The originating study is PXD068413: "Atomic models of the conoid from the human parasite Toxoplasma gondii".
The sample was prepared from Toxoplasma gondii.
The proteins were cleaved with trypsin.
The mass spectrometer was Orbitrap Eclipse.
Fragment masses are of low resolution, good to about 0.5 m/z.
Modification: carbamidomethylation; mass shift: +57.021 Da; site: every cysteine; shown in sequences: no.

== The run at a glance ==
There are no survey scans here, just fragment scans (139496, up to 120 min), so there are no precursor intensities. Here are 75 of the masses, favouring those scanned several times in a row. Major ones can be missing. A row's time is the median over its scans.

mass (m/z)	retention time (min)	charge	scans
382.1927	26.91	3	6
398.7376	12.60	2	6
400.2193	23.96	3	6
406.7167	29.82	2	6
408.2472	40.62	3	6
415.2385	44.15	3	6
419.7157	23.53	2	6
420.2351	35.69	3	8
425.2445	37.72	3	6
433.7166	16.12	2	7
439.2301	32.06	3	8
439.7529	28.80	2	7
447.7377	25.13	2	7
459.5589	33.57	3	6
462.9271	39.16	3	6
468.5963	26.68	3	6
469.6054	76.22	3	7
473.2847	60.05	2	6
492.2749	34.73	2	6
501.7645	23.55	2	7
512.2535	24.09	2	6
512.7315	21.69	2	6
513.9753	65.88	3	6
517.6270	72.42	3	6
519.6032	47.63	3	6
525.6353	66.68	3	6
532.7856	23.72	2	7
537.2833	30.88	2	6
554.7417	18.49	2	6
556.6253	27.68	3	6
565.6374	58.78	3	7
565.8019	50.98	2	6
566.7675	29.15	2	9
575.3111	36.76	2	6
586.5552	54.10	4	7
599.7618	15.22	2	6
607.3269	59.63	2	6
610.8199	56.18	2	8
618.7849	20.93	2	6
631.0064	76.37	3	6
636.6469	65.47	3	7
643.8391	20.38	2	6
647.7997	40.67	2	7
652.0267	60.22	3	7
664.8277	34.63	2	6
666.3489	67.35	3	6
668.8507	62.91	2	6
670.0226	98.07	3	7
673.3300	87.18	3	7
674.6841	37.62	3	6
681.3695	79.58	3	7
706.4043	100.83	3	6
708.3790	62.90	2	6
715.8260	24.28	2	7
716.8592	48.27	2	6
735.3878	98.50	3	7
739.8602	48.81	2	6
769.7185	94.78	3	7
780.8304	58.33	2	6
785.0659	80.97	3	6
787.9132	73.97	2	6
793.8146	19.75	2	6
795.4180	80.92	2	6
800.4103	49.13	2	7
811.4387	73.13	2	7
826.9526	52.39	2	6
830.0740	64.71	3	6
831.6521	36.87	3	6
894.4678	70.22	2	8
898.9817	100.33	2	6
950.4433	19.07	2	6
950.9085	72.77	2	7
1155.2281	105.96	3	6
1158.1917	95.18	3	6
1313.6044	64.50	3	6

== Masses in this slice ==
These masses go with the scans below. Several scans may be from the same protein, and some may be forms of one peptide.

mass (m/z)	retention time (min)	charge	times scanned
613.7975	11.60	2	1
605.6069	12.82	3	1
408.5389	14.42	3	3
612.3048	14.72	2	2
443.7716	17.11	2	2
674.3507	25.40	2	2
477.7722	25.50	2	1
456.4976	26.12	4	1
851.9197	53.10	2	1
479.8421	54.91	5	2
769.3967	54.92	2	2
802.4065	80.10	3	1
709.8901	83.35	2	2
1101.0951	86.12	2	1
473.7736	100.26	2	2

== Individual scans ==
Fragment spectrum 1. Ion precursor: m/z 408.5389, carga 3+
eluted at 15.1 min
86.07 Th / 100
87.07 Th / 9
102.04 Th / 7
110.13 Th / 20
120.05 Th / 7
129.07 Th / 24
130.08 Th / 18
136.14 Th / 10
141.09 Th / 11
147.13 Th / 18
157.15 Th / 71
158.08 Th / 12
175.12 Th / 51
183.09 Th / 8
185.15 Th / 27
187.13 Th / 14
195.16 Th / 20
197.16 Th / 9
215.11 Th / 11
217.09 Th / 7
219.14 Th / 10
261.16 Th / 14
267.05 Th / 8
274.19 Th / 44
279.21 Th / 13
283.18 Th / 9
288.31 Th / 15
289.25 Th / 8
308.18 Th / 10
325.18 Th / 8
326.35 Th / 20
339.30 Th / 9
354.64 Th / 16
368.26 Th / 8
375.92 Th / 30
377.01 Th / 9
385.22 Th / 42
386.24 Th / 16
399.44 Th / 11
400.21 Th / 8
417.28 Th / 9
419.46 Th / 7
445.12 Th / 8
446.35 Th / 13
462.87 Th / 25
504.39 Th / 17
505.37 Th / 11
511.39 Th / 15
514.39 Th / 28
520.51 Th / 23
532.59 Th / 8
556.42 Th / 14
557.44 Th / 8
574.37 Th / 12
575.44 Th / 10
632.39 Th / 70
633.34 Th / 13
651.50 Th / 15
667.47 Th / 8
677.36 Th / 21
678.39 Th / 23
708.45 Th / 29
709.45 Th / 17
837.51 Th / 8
Call: LADSEGHEPIR
Probability correct: 0.99
Ions assigned: immonium L/I 86.07 | a2 or y1-18 157.15 | y1 175.12 | y3 385.22 | y6 708.45 | y4 514.39 | b2 185.15 | y8(2+) 462.87 | y9(2+) 520.51 | y5(2+) 326.35 | immonium H 110.13 | y6 13C 709.45 | y6(2+) 354.64 | y2 288.31 | y5 651.50 | y3-17 368.26 | y7 837.51 | y7(2+) 419.46

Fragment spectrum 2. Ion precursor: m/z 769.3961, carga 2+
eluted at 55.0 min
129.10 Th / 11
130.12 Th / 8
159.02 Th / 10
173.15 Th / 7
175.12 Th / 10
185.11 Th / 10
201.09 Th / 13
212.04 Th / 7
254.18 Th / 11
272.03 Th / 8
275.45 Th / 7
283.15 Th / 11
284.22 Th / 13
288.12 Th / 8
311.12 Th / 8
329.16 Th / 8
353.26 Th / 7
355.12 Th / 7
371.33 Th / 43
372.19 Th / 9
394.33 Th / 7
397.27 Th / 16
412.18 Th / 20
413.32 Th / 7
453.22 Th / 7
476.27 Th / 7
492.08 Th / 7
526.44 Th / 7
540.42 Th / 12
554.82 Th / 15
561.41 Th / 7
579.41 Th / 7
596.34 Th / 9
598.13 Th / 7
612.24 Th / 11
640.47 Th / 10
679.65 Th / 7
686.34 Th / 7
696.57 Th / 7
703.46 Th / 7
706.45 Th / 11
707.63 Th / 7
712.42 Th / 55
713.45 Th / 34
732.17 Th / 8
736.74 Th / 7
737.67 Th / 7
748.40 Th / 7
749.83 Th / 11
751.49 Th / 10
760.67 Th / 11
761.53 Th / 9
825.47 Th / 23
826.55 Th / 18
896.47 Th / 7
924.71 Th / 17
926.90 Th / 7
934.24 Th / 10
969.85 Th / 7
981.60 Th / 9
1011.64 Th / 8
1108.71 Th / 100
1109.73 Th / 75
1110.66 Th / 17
Call: EAAGTPSVLPEDPVR
Probability correct: 0.99
Ions assigned: y10 1108.71 | y10 13C 1109.73 | y6 712.42 | y3 371.33 | y7 825.47 | b5-18 412.18 | b9 826.55 | y8 924.71 | y10(2+) 554.82 | b2 201.09 | p-18(2+) 760.67 | b3-18 254.18 | y1 175.12 | y3 13C 372.19 | b7-18 596.34 | b4 329.16 | y9 1011.64 | b4-18 311.12 | y3-18 353.26 | a2 173.15

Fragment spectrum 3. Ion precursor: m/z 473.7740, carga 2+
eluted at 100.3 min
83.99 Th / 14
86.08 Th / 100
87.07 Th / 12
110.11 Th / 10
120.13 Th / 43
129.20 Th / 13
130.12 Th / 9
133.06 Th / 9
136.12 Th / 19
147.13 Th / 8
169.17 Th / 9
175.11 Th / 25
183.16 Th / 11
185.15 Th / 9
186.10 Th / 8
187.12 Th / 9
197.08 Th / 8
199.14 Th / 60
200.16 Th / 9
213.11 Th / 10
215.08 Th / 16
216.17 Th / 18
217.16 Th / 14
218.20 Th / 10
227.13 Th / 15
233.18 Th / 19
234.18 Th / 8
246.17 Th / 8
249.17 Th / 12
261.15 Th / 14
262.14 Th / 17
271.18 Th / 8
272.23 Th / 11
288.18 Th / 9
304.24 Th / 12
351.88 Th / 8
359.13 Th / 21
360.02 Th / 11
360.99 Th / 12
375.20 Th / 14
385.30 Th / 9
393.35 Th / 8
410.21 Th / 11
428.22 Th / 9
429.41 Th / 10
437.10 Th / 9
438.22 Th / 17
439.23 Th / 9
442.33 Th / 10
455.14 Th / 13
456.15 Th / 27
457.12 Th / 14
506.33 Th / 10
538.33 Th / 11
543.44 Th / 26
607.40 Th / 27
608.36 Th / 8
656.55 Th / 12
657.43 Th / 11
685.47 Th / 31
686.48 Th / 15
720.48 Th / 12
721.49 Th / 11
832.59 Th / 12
Call: IIDLMVSR
Probability correct: 0.55
Ions assigned: a2 199.14 | b6 685.47 | y1 175.11 | y2 262.14 | b6 13C 686.48 | b2 227.13 | y6 720.48 | y6-18(2+) 351.88

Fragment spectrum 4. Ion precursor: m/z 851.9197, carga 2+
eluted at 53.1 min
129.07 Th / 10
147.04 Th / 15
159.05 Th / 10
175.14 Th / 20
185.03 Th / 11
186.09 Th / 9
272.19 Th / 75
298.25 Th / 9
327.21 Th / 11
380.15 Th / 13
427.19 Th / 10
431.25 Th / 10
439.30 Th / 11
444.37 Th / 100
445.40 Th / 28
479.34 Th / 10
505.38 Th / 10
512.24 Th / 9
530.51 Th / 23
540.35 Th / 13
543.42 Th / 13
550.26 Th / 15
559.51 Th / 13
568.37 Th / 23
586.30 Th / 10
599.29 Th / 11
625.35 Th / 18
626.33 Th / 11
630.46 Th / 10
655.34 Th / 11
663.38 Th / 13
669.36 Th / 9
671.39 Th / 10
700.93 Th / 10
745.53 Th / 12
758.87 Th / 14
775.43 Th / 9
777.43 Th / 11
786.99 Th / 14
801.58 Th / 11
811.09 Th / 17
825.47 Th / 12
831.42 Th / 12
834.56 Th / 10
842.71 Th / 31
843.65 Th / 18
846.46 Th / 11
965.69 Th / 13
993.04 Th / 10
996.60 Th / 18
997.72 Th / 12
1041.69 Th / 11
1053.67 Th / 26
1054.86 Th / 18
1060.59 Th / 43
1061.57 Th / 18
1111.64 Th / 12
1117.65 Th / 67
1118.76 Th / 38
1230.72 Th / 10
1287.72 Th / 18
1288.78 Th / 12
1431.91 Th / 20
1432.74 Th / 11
Call: GETGAGLGPADM(+15.99)SVPSLK
Probability correct: 0.99
Ions assigned: y4 444.37 | y11 1117.65 | y10 1060.59 | y11 13C 1118.76 | p-18(2+) 842.71 | y4 13C 445.40 | b7-18 568.37 | b8-18 625.35 | y13 1287.72 | y10 13C 1061.57 | y1 147.04 | y16(2+) 758.87 | y11(2+) 559.51 | y5 543.42 | y13 13C 1288.78 | y7 777.43 | b4-18 327.21 | a2 159.05 | y12 1230.72 | y1-18 129.07 | b7 586.30 | y6 630.46

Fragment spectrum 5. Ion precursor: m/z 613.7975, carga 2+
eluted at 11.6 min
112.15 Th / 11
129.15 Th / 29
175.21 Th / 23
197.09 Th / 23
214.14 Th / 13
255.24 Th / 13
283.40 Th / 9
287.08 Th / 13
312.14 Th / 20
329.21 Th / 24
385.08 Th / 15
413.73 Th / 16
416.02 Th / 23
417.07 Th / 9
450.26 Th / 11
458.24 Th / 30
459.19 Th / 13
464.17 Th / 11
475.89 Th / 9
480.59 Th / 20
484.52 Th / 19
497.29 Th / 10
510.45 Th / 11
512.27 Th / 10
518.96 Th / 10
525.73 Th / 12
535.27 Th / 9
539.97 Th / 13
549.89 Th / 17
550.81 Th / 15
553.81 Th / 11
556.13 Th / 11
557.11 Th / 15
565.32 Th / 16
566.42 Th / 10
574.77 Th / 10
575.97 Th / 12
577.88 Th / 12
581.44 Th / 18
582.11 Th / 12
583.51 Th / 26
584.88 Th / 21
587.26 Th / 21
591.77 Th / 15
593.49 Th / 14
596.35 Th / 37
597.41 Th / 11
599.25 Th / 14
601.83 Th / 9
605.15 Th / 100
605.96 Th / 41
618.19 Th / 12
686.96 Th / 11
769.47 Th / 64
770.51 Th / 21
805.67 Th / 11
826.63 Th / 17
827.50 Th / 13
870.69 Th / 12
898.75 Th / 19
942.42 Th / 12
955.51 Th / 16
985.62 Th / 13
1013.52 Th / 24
Call: GRDEPSGAGAGPR
Probability correct: 0.99
Ions assigned: p-18(2+) 605.15 | y9 769.47 | b4 458.24 | b3 or y3 329.21 | y11 1013.52 | y1 175.21 | b2-17 197.09 | b3-17 or y3-17 312.14 | b11 955.51 | b2 214.14 | y2-17 255.24

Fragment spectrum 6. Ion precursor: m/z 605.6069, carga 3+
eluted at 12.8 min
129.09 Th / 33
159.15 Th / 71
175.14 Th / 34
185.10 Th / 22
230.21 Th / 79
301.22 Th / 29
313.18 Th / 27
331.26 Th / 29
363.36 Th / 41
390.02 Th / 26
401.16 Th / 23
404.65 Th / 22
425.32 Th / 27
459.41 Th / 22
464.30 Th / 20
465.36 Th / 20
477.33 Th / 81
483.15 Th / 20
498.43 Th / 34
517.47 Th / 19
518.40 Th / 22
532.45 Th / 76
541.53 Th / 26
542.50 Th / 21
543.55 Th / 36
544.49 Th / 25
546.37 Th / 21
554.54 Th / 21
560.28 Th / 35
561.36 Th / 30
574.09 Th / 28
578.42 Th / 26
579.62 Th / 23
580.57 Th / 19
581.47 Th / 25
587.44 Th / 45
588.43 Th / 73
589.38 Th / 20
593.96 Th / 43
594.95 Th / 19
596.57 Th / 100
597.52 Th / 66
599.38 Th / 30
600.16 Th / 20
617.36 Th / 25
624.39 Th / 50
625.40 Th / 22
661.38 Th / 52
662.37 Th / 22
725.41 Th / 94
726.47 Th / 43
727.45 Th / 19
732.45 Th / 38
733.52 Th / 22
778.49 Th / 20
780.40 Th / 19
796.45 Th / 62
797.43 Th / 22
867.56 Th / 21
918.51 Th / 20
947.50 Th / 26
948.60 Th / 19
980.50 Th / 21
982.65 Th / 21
Call: TGAASTQAGSDAATM(+15.99)NSTR as its M+1 isotope
Probability correct: 0.99
Ions assigned: y6 725.41 | y4 477.33 | b3 230.21 | b2 159.15 | y7 796.45 | y5 624.39 | y3 363.36 | y1 175.14 | b4 301.22 | b11 947.50 | b7 617.36 | y7 13C 797.43 | y5 13C 625.40 | y8 867.56 | y9 982.65 | b11-18(2+) 465.36 | b11 13C 948.60

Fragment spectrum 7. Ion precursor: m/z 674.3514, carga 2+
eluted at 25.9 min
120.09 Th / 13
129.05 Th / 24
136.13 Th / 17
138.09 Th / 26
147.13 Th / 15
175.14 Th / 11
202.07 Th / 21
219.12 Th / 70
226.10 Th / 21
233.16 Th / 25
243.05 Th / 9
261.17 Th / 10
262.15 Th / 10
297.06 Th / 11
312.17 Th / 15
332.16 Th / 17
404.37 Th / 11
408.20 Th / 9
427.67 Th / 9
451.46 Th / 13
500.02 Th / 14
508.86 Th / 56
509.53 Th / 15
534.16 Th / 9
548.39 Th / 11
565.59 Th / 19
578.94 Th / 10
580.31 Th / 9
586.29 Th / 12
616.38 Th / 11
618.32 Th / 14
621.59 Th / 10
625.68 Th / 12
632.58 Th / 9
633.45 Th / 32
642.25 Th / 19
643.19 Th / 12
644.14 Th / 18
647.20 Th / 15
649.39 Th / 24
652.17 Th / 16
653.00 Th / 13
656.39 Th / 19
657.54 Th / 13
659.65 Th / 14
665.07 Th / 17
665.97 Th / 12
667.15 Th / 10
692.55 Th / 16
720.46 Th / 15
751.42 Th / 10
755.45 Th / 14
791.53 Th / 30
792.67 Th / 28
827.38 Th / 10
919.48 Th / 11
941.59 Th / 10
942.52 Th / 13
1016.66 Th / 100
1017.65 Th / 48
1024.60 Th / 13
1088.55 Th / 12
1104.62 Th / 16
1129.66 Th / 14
Call: AM(+15.99)LPQAATGSTGVK
Probability correct: 0.99
Ions assigned: y11 1016.66 | b2 219.12 | y11(2+) 508.86 | y11 13C 1017.65 | y9 791.53 | y7 649.39 | y12(2+) 565.59 | b3 332.16 | y1 147.13 | y8 720.46 | y12 1129.66 | y10 919.48 | y4 404.37 | y6 548.39

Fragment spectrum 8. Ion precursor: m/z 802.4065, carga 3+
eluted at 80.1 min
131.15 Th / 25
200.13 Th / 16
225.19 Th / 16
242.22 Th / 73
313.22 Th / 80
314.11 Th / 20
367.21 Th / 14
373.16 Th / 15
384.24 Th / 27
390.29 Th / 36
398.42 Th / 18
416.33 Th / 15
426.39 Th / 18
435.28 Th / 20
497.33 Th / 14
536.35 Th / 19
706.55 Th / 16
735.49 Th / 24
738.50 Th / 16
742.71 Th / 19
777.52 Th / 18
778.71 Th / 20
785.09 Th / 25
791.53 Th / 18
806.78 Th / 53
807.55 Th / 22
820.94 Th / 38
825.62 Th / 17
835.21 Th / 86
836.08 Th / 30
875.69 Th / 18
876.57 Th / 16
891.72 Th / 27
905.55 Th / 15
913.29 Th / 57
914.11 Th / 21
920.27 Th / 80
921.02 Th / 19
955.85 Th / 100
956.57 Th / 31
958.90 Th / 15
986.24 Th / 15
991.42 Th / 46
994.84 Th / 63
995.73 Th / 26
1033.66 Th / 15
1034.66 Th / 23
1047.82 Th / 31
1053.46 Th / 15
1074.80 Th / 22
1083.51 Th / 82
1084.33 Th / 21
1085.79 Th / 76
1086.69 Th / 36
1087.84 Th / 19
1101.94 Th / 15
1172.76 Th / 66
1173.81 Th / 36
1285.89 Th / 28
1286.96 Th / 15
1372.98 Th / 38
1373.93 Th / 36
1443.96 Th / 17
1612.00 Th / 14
Call: GFGGVYGQAVADLHQQAASLPYR
Probability correct: 0.90
Ions assigned: y18(2+) 994.84 | y17(2+) 913.29 | y14(2+) 785.09 | y13(2+) 735.49 | b21(2+) 1034.66 | y3 435.28 | y7 777.52 | y16-18(2+) 875.69 | y6 706.55 | y8 905.55 | b20(2+) 986.24 | y9 1033.66

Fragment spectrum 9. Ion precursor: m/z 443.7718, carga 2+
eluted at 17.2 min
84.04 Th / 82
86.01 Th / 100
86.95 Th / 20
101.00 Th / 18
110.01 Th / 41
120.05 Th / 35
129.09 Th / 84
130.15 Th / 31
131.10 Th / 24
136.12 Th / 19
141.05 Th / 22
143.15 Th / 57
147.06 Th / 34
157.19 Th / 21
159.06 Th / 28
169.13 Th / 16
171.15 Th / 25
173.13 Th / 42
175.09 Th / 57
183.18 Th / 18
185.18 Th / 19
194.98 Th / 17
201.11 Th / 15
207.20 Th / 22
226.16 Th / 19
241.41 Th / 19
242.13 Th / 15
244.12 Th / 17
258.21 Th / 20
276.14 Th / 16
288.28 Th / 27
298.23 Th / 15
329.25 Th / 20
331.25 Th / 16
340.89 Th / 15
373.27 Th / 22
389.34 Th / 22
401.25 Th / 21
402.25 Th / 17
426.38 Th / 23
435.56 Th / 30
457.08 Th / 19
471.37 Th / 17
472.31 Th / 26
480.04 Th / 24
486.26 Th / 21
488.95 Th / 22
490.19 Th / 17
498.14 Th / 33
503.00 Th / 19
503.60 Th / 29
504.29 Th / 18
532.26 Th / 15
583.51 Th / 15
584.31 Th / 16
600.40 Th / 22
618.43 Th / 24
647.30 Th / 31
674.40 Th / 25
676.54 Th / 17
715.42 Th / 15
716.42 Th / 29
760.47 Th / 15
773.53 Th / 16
Call: unassigned

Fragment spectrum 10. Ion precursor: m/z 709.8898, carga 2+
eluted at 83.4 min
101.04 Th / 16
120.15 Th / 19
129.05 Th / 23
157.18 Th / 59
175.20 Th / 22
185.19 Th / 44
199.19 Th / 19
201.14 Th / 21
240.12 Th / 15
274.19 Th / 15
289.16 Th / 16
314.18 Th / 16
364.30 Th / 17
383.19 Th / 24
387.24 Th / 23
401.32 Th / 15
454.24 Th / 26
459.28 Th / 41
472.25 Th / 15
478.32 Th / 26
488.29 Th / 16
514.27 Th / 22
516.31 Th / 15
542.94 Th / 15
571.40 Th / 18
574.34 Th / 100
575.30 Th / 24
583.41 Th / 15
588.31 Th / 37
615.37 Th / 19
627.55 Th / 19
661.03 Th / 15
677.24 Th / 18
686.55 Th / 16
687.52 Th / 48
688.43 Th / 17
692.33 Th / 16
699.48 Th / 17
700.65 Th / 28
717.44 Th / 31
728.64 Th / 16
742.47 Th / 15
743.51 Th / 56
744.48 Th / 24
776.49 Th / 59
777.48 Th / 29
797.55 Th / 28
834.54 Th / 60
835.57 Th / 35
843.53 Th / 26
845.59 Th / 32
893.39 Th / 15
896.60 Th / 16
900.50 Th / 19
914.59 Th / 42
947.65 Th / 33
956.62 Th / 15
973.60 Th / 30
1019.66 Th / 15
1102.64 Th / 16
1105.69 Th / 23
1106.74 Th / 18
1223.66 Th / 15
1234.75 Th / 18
Call: AIESALFLPLGCK
Probability correct: 0.99
Ions assigned: y5 574.34 | y7 834.54 | a2 157.18 | y6 687.52 | b2 185.19 | y4-18 459.28 | y7 13C 835.57 | y8 947.65 | b8 845.59 | b5-18 454.24 | b4-18 383.19 | y5 13C 575.30 | y10 1105.69 | immonium F 120.15 | y11 1234.75 | y10 13C 1106.74 | y6 13C 688.43 | y3 364.30 | y2-18 289.16 | b3 314.18 | b5 472.25 | b4 401.32

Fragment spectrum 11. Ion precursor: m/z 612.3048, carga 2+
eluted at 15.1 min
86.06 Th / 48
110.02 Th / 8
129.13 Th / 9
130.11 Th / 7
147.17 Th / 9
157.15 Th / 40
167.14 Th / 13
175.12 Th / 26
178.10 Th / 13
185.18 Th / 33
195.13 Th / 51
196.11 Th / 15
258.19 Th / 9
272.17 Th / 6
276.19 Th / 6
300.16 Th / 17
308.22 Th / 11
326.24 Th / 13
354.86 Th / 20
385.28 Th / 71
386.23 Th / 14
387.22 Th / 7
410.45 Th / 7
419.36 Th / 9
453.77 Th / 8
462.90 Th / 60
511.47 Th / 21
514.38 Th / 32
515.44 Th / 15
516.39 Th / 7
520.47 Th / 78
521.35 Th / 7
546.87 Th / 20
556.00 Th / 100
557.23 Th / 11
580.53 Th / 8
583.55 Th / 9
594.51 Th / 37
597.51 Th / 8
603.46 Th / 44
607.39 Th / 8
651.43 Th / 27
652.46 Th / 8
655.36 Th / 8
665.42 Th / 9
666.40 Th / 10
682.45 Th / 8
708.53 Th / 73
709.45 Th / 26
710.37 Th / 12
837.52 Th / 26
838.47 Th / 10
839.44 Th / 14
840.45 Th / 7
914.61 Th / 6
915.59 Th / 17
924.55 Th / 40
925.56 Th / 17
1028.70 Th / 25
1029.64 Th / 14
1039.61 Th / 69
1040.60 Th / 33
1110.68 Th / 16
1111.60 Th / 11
The same neutral mass as scan 1, at another charge and at about the same time. Shared peaks include scan 1's y5, y5(2+), y6, y6(2+), y7, y7(2+), y8(2+) and y9(2+).
Call: LADSEGHEPIR
Probability correct: 0.99
Ions assigned: y10(2+) 556.00 | y9(2+) 520.47 | y6 708.53 | y3 385.28 | y9 1039.61 | y8(2+) 462.90 | p-18(2+) 603.46 | y8 924.55 | a2 157.15 | b2 185.18 | y9 13C 1040.60 | y4 514.38 | y5 651.43 | y6 13C 709.45 | y1 175.12 | y7 837.52 | y9-18(2+) 511.47 | y10-18(2+) 546.87 | y6(2+) 354.86 | b3 300.16 | y8 13C 925.56 | y10 1110.68 | b8 839.44 | y3 13C 386.23 | b2-18 167.14 | y5(2+) 326.24 | y10 13C 1111.60 | y7 13C 838.47 | y7(2+) 419.36 | immonium H 110.02 | y5 13C 652.46 | b4 387.22 | b8 13C 840.45 | y7-18(2+) 410.45 | a3 272.17

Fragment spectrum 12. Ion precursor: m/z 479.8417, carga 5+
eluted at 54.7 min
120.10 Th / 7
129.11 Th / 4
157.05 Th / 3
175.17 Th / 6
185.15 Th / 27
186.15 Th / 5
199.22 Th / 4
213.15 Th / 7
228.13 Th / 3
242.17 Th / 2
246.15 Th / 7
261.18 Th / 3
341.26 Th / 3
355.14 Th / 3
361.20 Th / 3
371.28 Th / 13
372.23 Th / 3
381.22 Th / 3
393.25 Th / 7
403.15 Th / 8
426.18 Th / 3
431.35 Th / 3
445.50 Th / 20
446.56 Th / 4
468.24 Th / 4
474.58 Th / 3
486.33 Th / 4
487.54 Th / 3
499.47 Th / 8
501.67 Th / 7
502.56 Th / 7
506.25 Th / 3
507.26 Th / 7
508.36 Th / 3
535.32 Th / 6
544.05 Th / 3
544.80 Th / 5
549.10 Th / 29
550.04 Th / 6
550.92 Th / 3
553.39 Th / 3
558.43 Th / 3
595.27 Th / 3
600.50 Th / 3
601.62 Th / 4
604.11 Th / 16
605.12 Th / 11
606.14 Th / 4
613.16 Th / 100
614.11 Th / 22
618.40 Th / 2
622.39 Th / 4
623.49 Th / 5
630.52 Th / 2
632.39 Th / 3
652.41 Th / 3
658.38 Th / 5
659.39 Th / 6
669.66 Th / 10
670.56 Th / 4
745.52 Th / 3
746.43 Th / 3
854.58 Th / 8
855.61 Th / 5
Call: not identified

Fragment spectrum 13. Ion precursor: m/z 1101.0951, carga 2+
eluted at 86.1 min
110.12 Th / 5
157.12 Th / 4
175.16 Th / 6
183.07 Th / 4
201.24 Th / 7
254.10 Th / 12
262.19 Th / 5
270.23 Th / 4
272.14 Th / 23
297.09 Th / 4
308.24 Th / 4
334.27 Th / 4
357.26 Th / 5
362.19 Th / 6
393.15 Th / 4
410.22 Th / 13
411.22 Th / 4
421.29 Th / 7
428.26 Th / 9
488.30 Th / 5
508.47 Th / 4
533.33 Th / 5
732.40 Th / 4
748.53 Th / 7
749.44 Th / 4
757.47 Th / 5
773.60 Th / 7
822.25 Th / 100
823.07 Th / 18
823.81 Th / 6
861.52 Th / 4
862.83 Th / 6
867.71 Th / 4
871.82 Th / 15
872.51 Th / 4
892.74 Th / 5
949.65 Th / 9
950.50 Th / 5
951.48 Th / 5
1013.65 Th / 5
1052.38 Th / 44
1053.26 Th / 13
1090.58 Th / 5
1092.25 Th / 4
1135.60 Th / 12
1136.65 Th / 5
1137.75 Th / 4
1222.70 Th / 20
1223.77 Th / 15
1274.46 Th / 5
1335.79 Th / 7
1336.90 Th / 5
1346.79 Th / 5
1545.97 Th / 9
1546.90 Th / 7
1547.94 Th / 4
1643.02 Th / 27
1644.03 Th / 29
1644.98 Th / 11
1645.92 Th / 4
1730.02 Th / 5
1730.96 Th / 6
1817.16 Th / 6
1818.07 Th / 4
Call: ISAISSPPLLSGEGGSPYLLSR
Probability correct: 0.99
Ions assigned: y16(2+) 822.25 | y16 13C 1644.03 | y16 1643.02 | b3 272.14 | y12 1222.70 | y12 13C 1223.77 | b3-18 254.10 | y11 1135.60 | y9 949.65 | y15 1545.97 | y13 1335.79 | y15 13C 1546.90 | b2 201.24 | y15(2+) 773.60 | y6 748.53 | y18 1817.16 | y1 175.16 | y17 13C 1730.96 | y9 13C 950.50 | y13 13C 1336.90 | y4 488.30 | y11 13C 1136.65 | y17 1730.02 | y2 262.19 | y8 892.74 | p-18(2+) 1092.25 | y18 13C 1818.07 | y1-18 157.12 | b2-18 183.07

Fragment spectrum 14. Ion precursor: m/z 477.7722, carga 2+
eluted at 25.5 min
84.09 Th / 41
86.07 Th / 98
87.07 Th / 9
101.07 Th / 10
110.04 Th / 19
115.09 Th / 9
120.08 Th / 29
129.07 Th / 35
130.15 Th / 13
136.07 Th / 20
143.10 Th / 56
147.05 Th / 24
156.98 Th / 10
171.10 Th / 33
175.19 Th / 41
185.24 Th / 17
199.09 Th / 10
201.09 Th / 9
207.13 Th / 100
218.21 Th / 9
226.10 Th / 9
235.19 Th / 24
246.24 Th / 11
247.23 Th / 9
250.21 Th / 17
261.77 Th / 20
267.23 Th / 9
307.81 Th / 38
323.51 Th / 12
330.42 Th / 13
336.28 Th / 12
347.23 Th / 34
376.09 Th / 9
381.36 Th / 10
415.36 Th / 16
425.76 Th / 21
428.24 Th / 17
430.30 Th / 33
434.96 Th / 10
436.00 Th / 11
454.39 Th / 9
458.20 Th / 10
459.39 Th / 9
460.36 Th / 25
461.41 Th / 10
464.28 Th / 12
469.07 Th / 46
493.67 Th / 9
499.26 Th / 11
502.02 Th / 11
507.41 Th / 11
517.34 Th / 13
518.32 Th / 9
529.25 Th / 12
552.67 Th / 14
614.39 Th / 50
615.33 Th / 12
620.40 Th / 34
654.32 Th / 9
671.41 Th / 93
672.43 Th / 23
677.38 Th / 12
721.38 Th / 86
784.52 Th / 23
Call: GILGPSPSAR
Probability correct: 0.99
Ions assigned: immonium L/I 86.07 | y7 671.41 | a2 143.10 | y6 614.39 | p-18(2+) 469.07 | y1 175.19 | y6(2+) 307.81 | y4 430.30 | b2 171.10 | y7 13C 672.43 | y8 784.52 | y5 517.34 | y6 13C 615.33 | y7(2+) 336.28 | y2 246.24 | b6-18 507.41

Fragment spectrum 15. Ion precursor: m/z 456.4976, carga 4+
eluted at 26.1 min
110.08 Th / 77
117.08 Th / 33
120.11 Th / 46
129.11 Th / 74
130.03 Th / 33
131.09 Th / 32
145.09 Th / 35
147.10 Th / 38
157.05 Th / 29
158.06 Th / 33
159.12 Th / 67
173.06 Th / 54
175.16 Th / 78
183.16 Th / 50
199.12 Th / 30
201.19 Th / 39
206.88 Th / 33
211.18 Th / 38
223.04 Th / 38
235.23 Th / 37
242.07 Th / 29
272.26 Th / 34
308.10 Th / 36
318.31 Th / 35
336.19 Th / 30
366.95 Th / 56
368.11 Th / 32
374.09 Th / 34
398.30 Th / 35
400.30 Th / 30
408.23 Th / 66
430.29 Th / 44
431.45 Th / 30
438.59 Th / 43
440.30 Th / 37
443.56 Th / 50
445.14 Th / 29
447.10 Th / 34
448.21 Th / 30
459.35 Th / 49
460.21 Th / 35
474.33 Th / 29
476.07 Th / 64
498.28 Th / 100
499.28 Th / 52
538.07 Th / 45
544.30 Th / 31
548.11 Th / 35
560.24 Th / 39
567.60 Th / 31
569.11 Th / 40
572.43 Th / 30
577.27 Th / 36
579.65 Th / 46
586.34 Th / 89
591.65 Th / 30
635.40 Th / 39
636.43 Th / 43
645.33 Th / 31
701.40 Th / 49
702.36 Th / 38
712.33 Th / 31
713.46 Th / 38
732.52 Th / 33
Call: SGSLGHLHSAGSPHLLPR
Probability correct: 0.99
Ions assigned: y4 498.28 | y11(2+) 586.34 | y1 175.16 | immonium H 110.08 | y5 635.40 | b2 145.09 | y2 272.26 | a2 117.08 | y6 732.52 | y1-18 157.05 | y9(2+) or b10(2+) 474.33

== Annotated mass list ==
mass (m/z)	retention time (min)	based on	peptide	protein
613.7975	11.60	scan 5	GRDEPSGAGAGPR	RNA recognition motif-containing protein (S8EZA8)
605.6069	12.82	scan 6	TGAASTQAGSDAATM(+15.99)NSTR as its M+1 isotope	Splicing factor U2AF family SnRNP auxilary factor large subunit, RRM domain-containing protein (A0A125YLN8)
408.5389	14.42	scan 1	LADSEGHEPIR	Splicing factor U2AF family SnRNP auxilary factor large subunit, RRM domain-containing protein (A0A125YLN8)
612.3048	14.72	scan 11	LADSEGHEPIR	Splicing factor U2AF family SnRNP auxilary factor large subunit, RRM domain-containing protein (A0A125YLN8)
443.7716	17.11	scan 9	no label	-
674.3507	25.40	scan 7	AM(+15.99)LPQAATGSTGVK	RNA recognition motif-containing protein (S8EZA8)
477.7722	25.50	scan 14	GILGPSPSAR	RNA recognition motif-containing protein (S8EZA8)
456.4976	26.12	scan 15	SGSLGHLHSAGSPHLLPR	RNA recognition motif-containing protein (S8EZA8)
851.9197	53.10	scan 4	GETGAGLGPADM(+15.99)SVPSLK	RNA recognition motif-containing protein (S8EZA8)
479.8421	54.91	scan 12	no label	-
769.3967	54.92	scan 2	EAAGTPSVLPEDPVR	RNA recognition motif-containing protein (S8EZA8)
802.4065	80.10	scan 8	GFGGVYGQAVADLHQQAASLPYR	RNA recognition motif-containing protein (S8EZA8)
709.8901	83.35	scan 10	AIESALFLPLGCK	Lipase (S8F4M1)
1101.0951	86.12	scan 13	ISAISSPPLLSGEGGSPYLLSR	RNA recognition motif-containing protein (S8EZA8)
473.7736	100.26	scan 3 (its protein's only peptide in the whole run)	IIDLMVSR (uncertain)	Acyltransferase domain-containing protein (A0A7J6K6R5), if the peptide is right (rests on one peptide)

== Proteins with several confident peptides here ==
- Scans 1, 6 and 11: 2 peptides of Splicing factor U2AF family SnRNP auxilary factor large subunit, RRM domain-containing protein (TGME49_319850, A0A125YLN8). These scans cover residues 224-234 and 246-264 of its 495 residues.
- Scans 2, 4, 5, 7, 8, 13, 14 and 15: 8 peptides of RNA recognition motif-containing protein (TGME49_265250, S8EZA8). These scans cover residues 345-366, 370-387, 391-413, 497-509, 601-618, 787-801, 873-882 and 1532-1545 of its 1564 residues.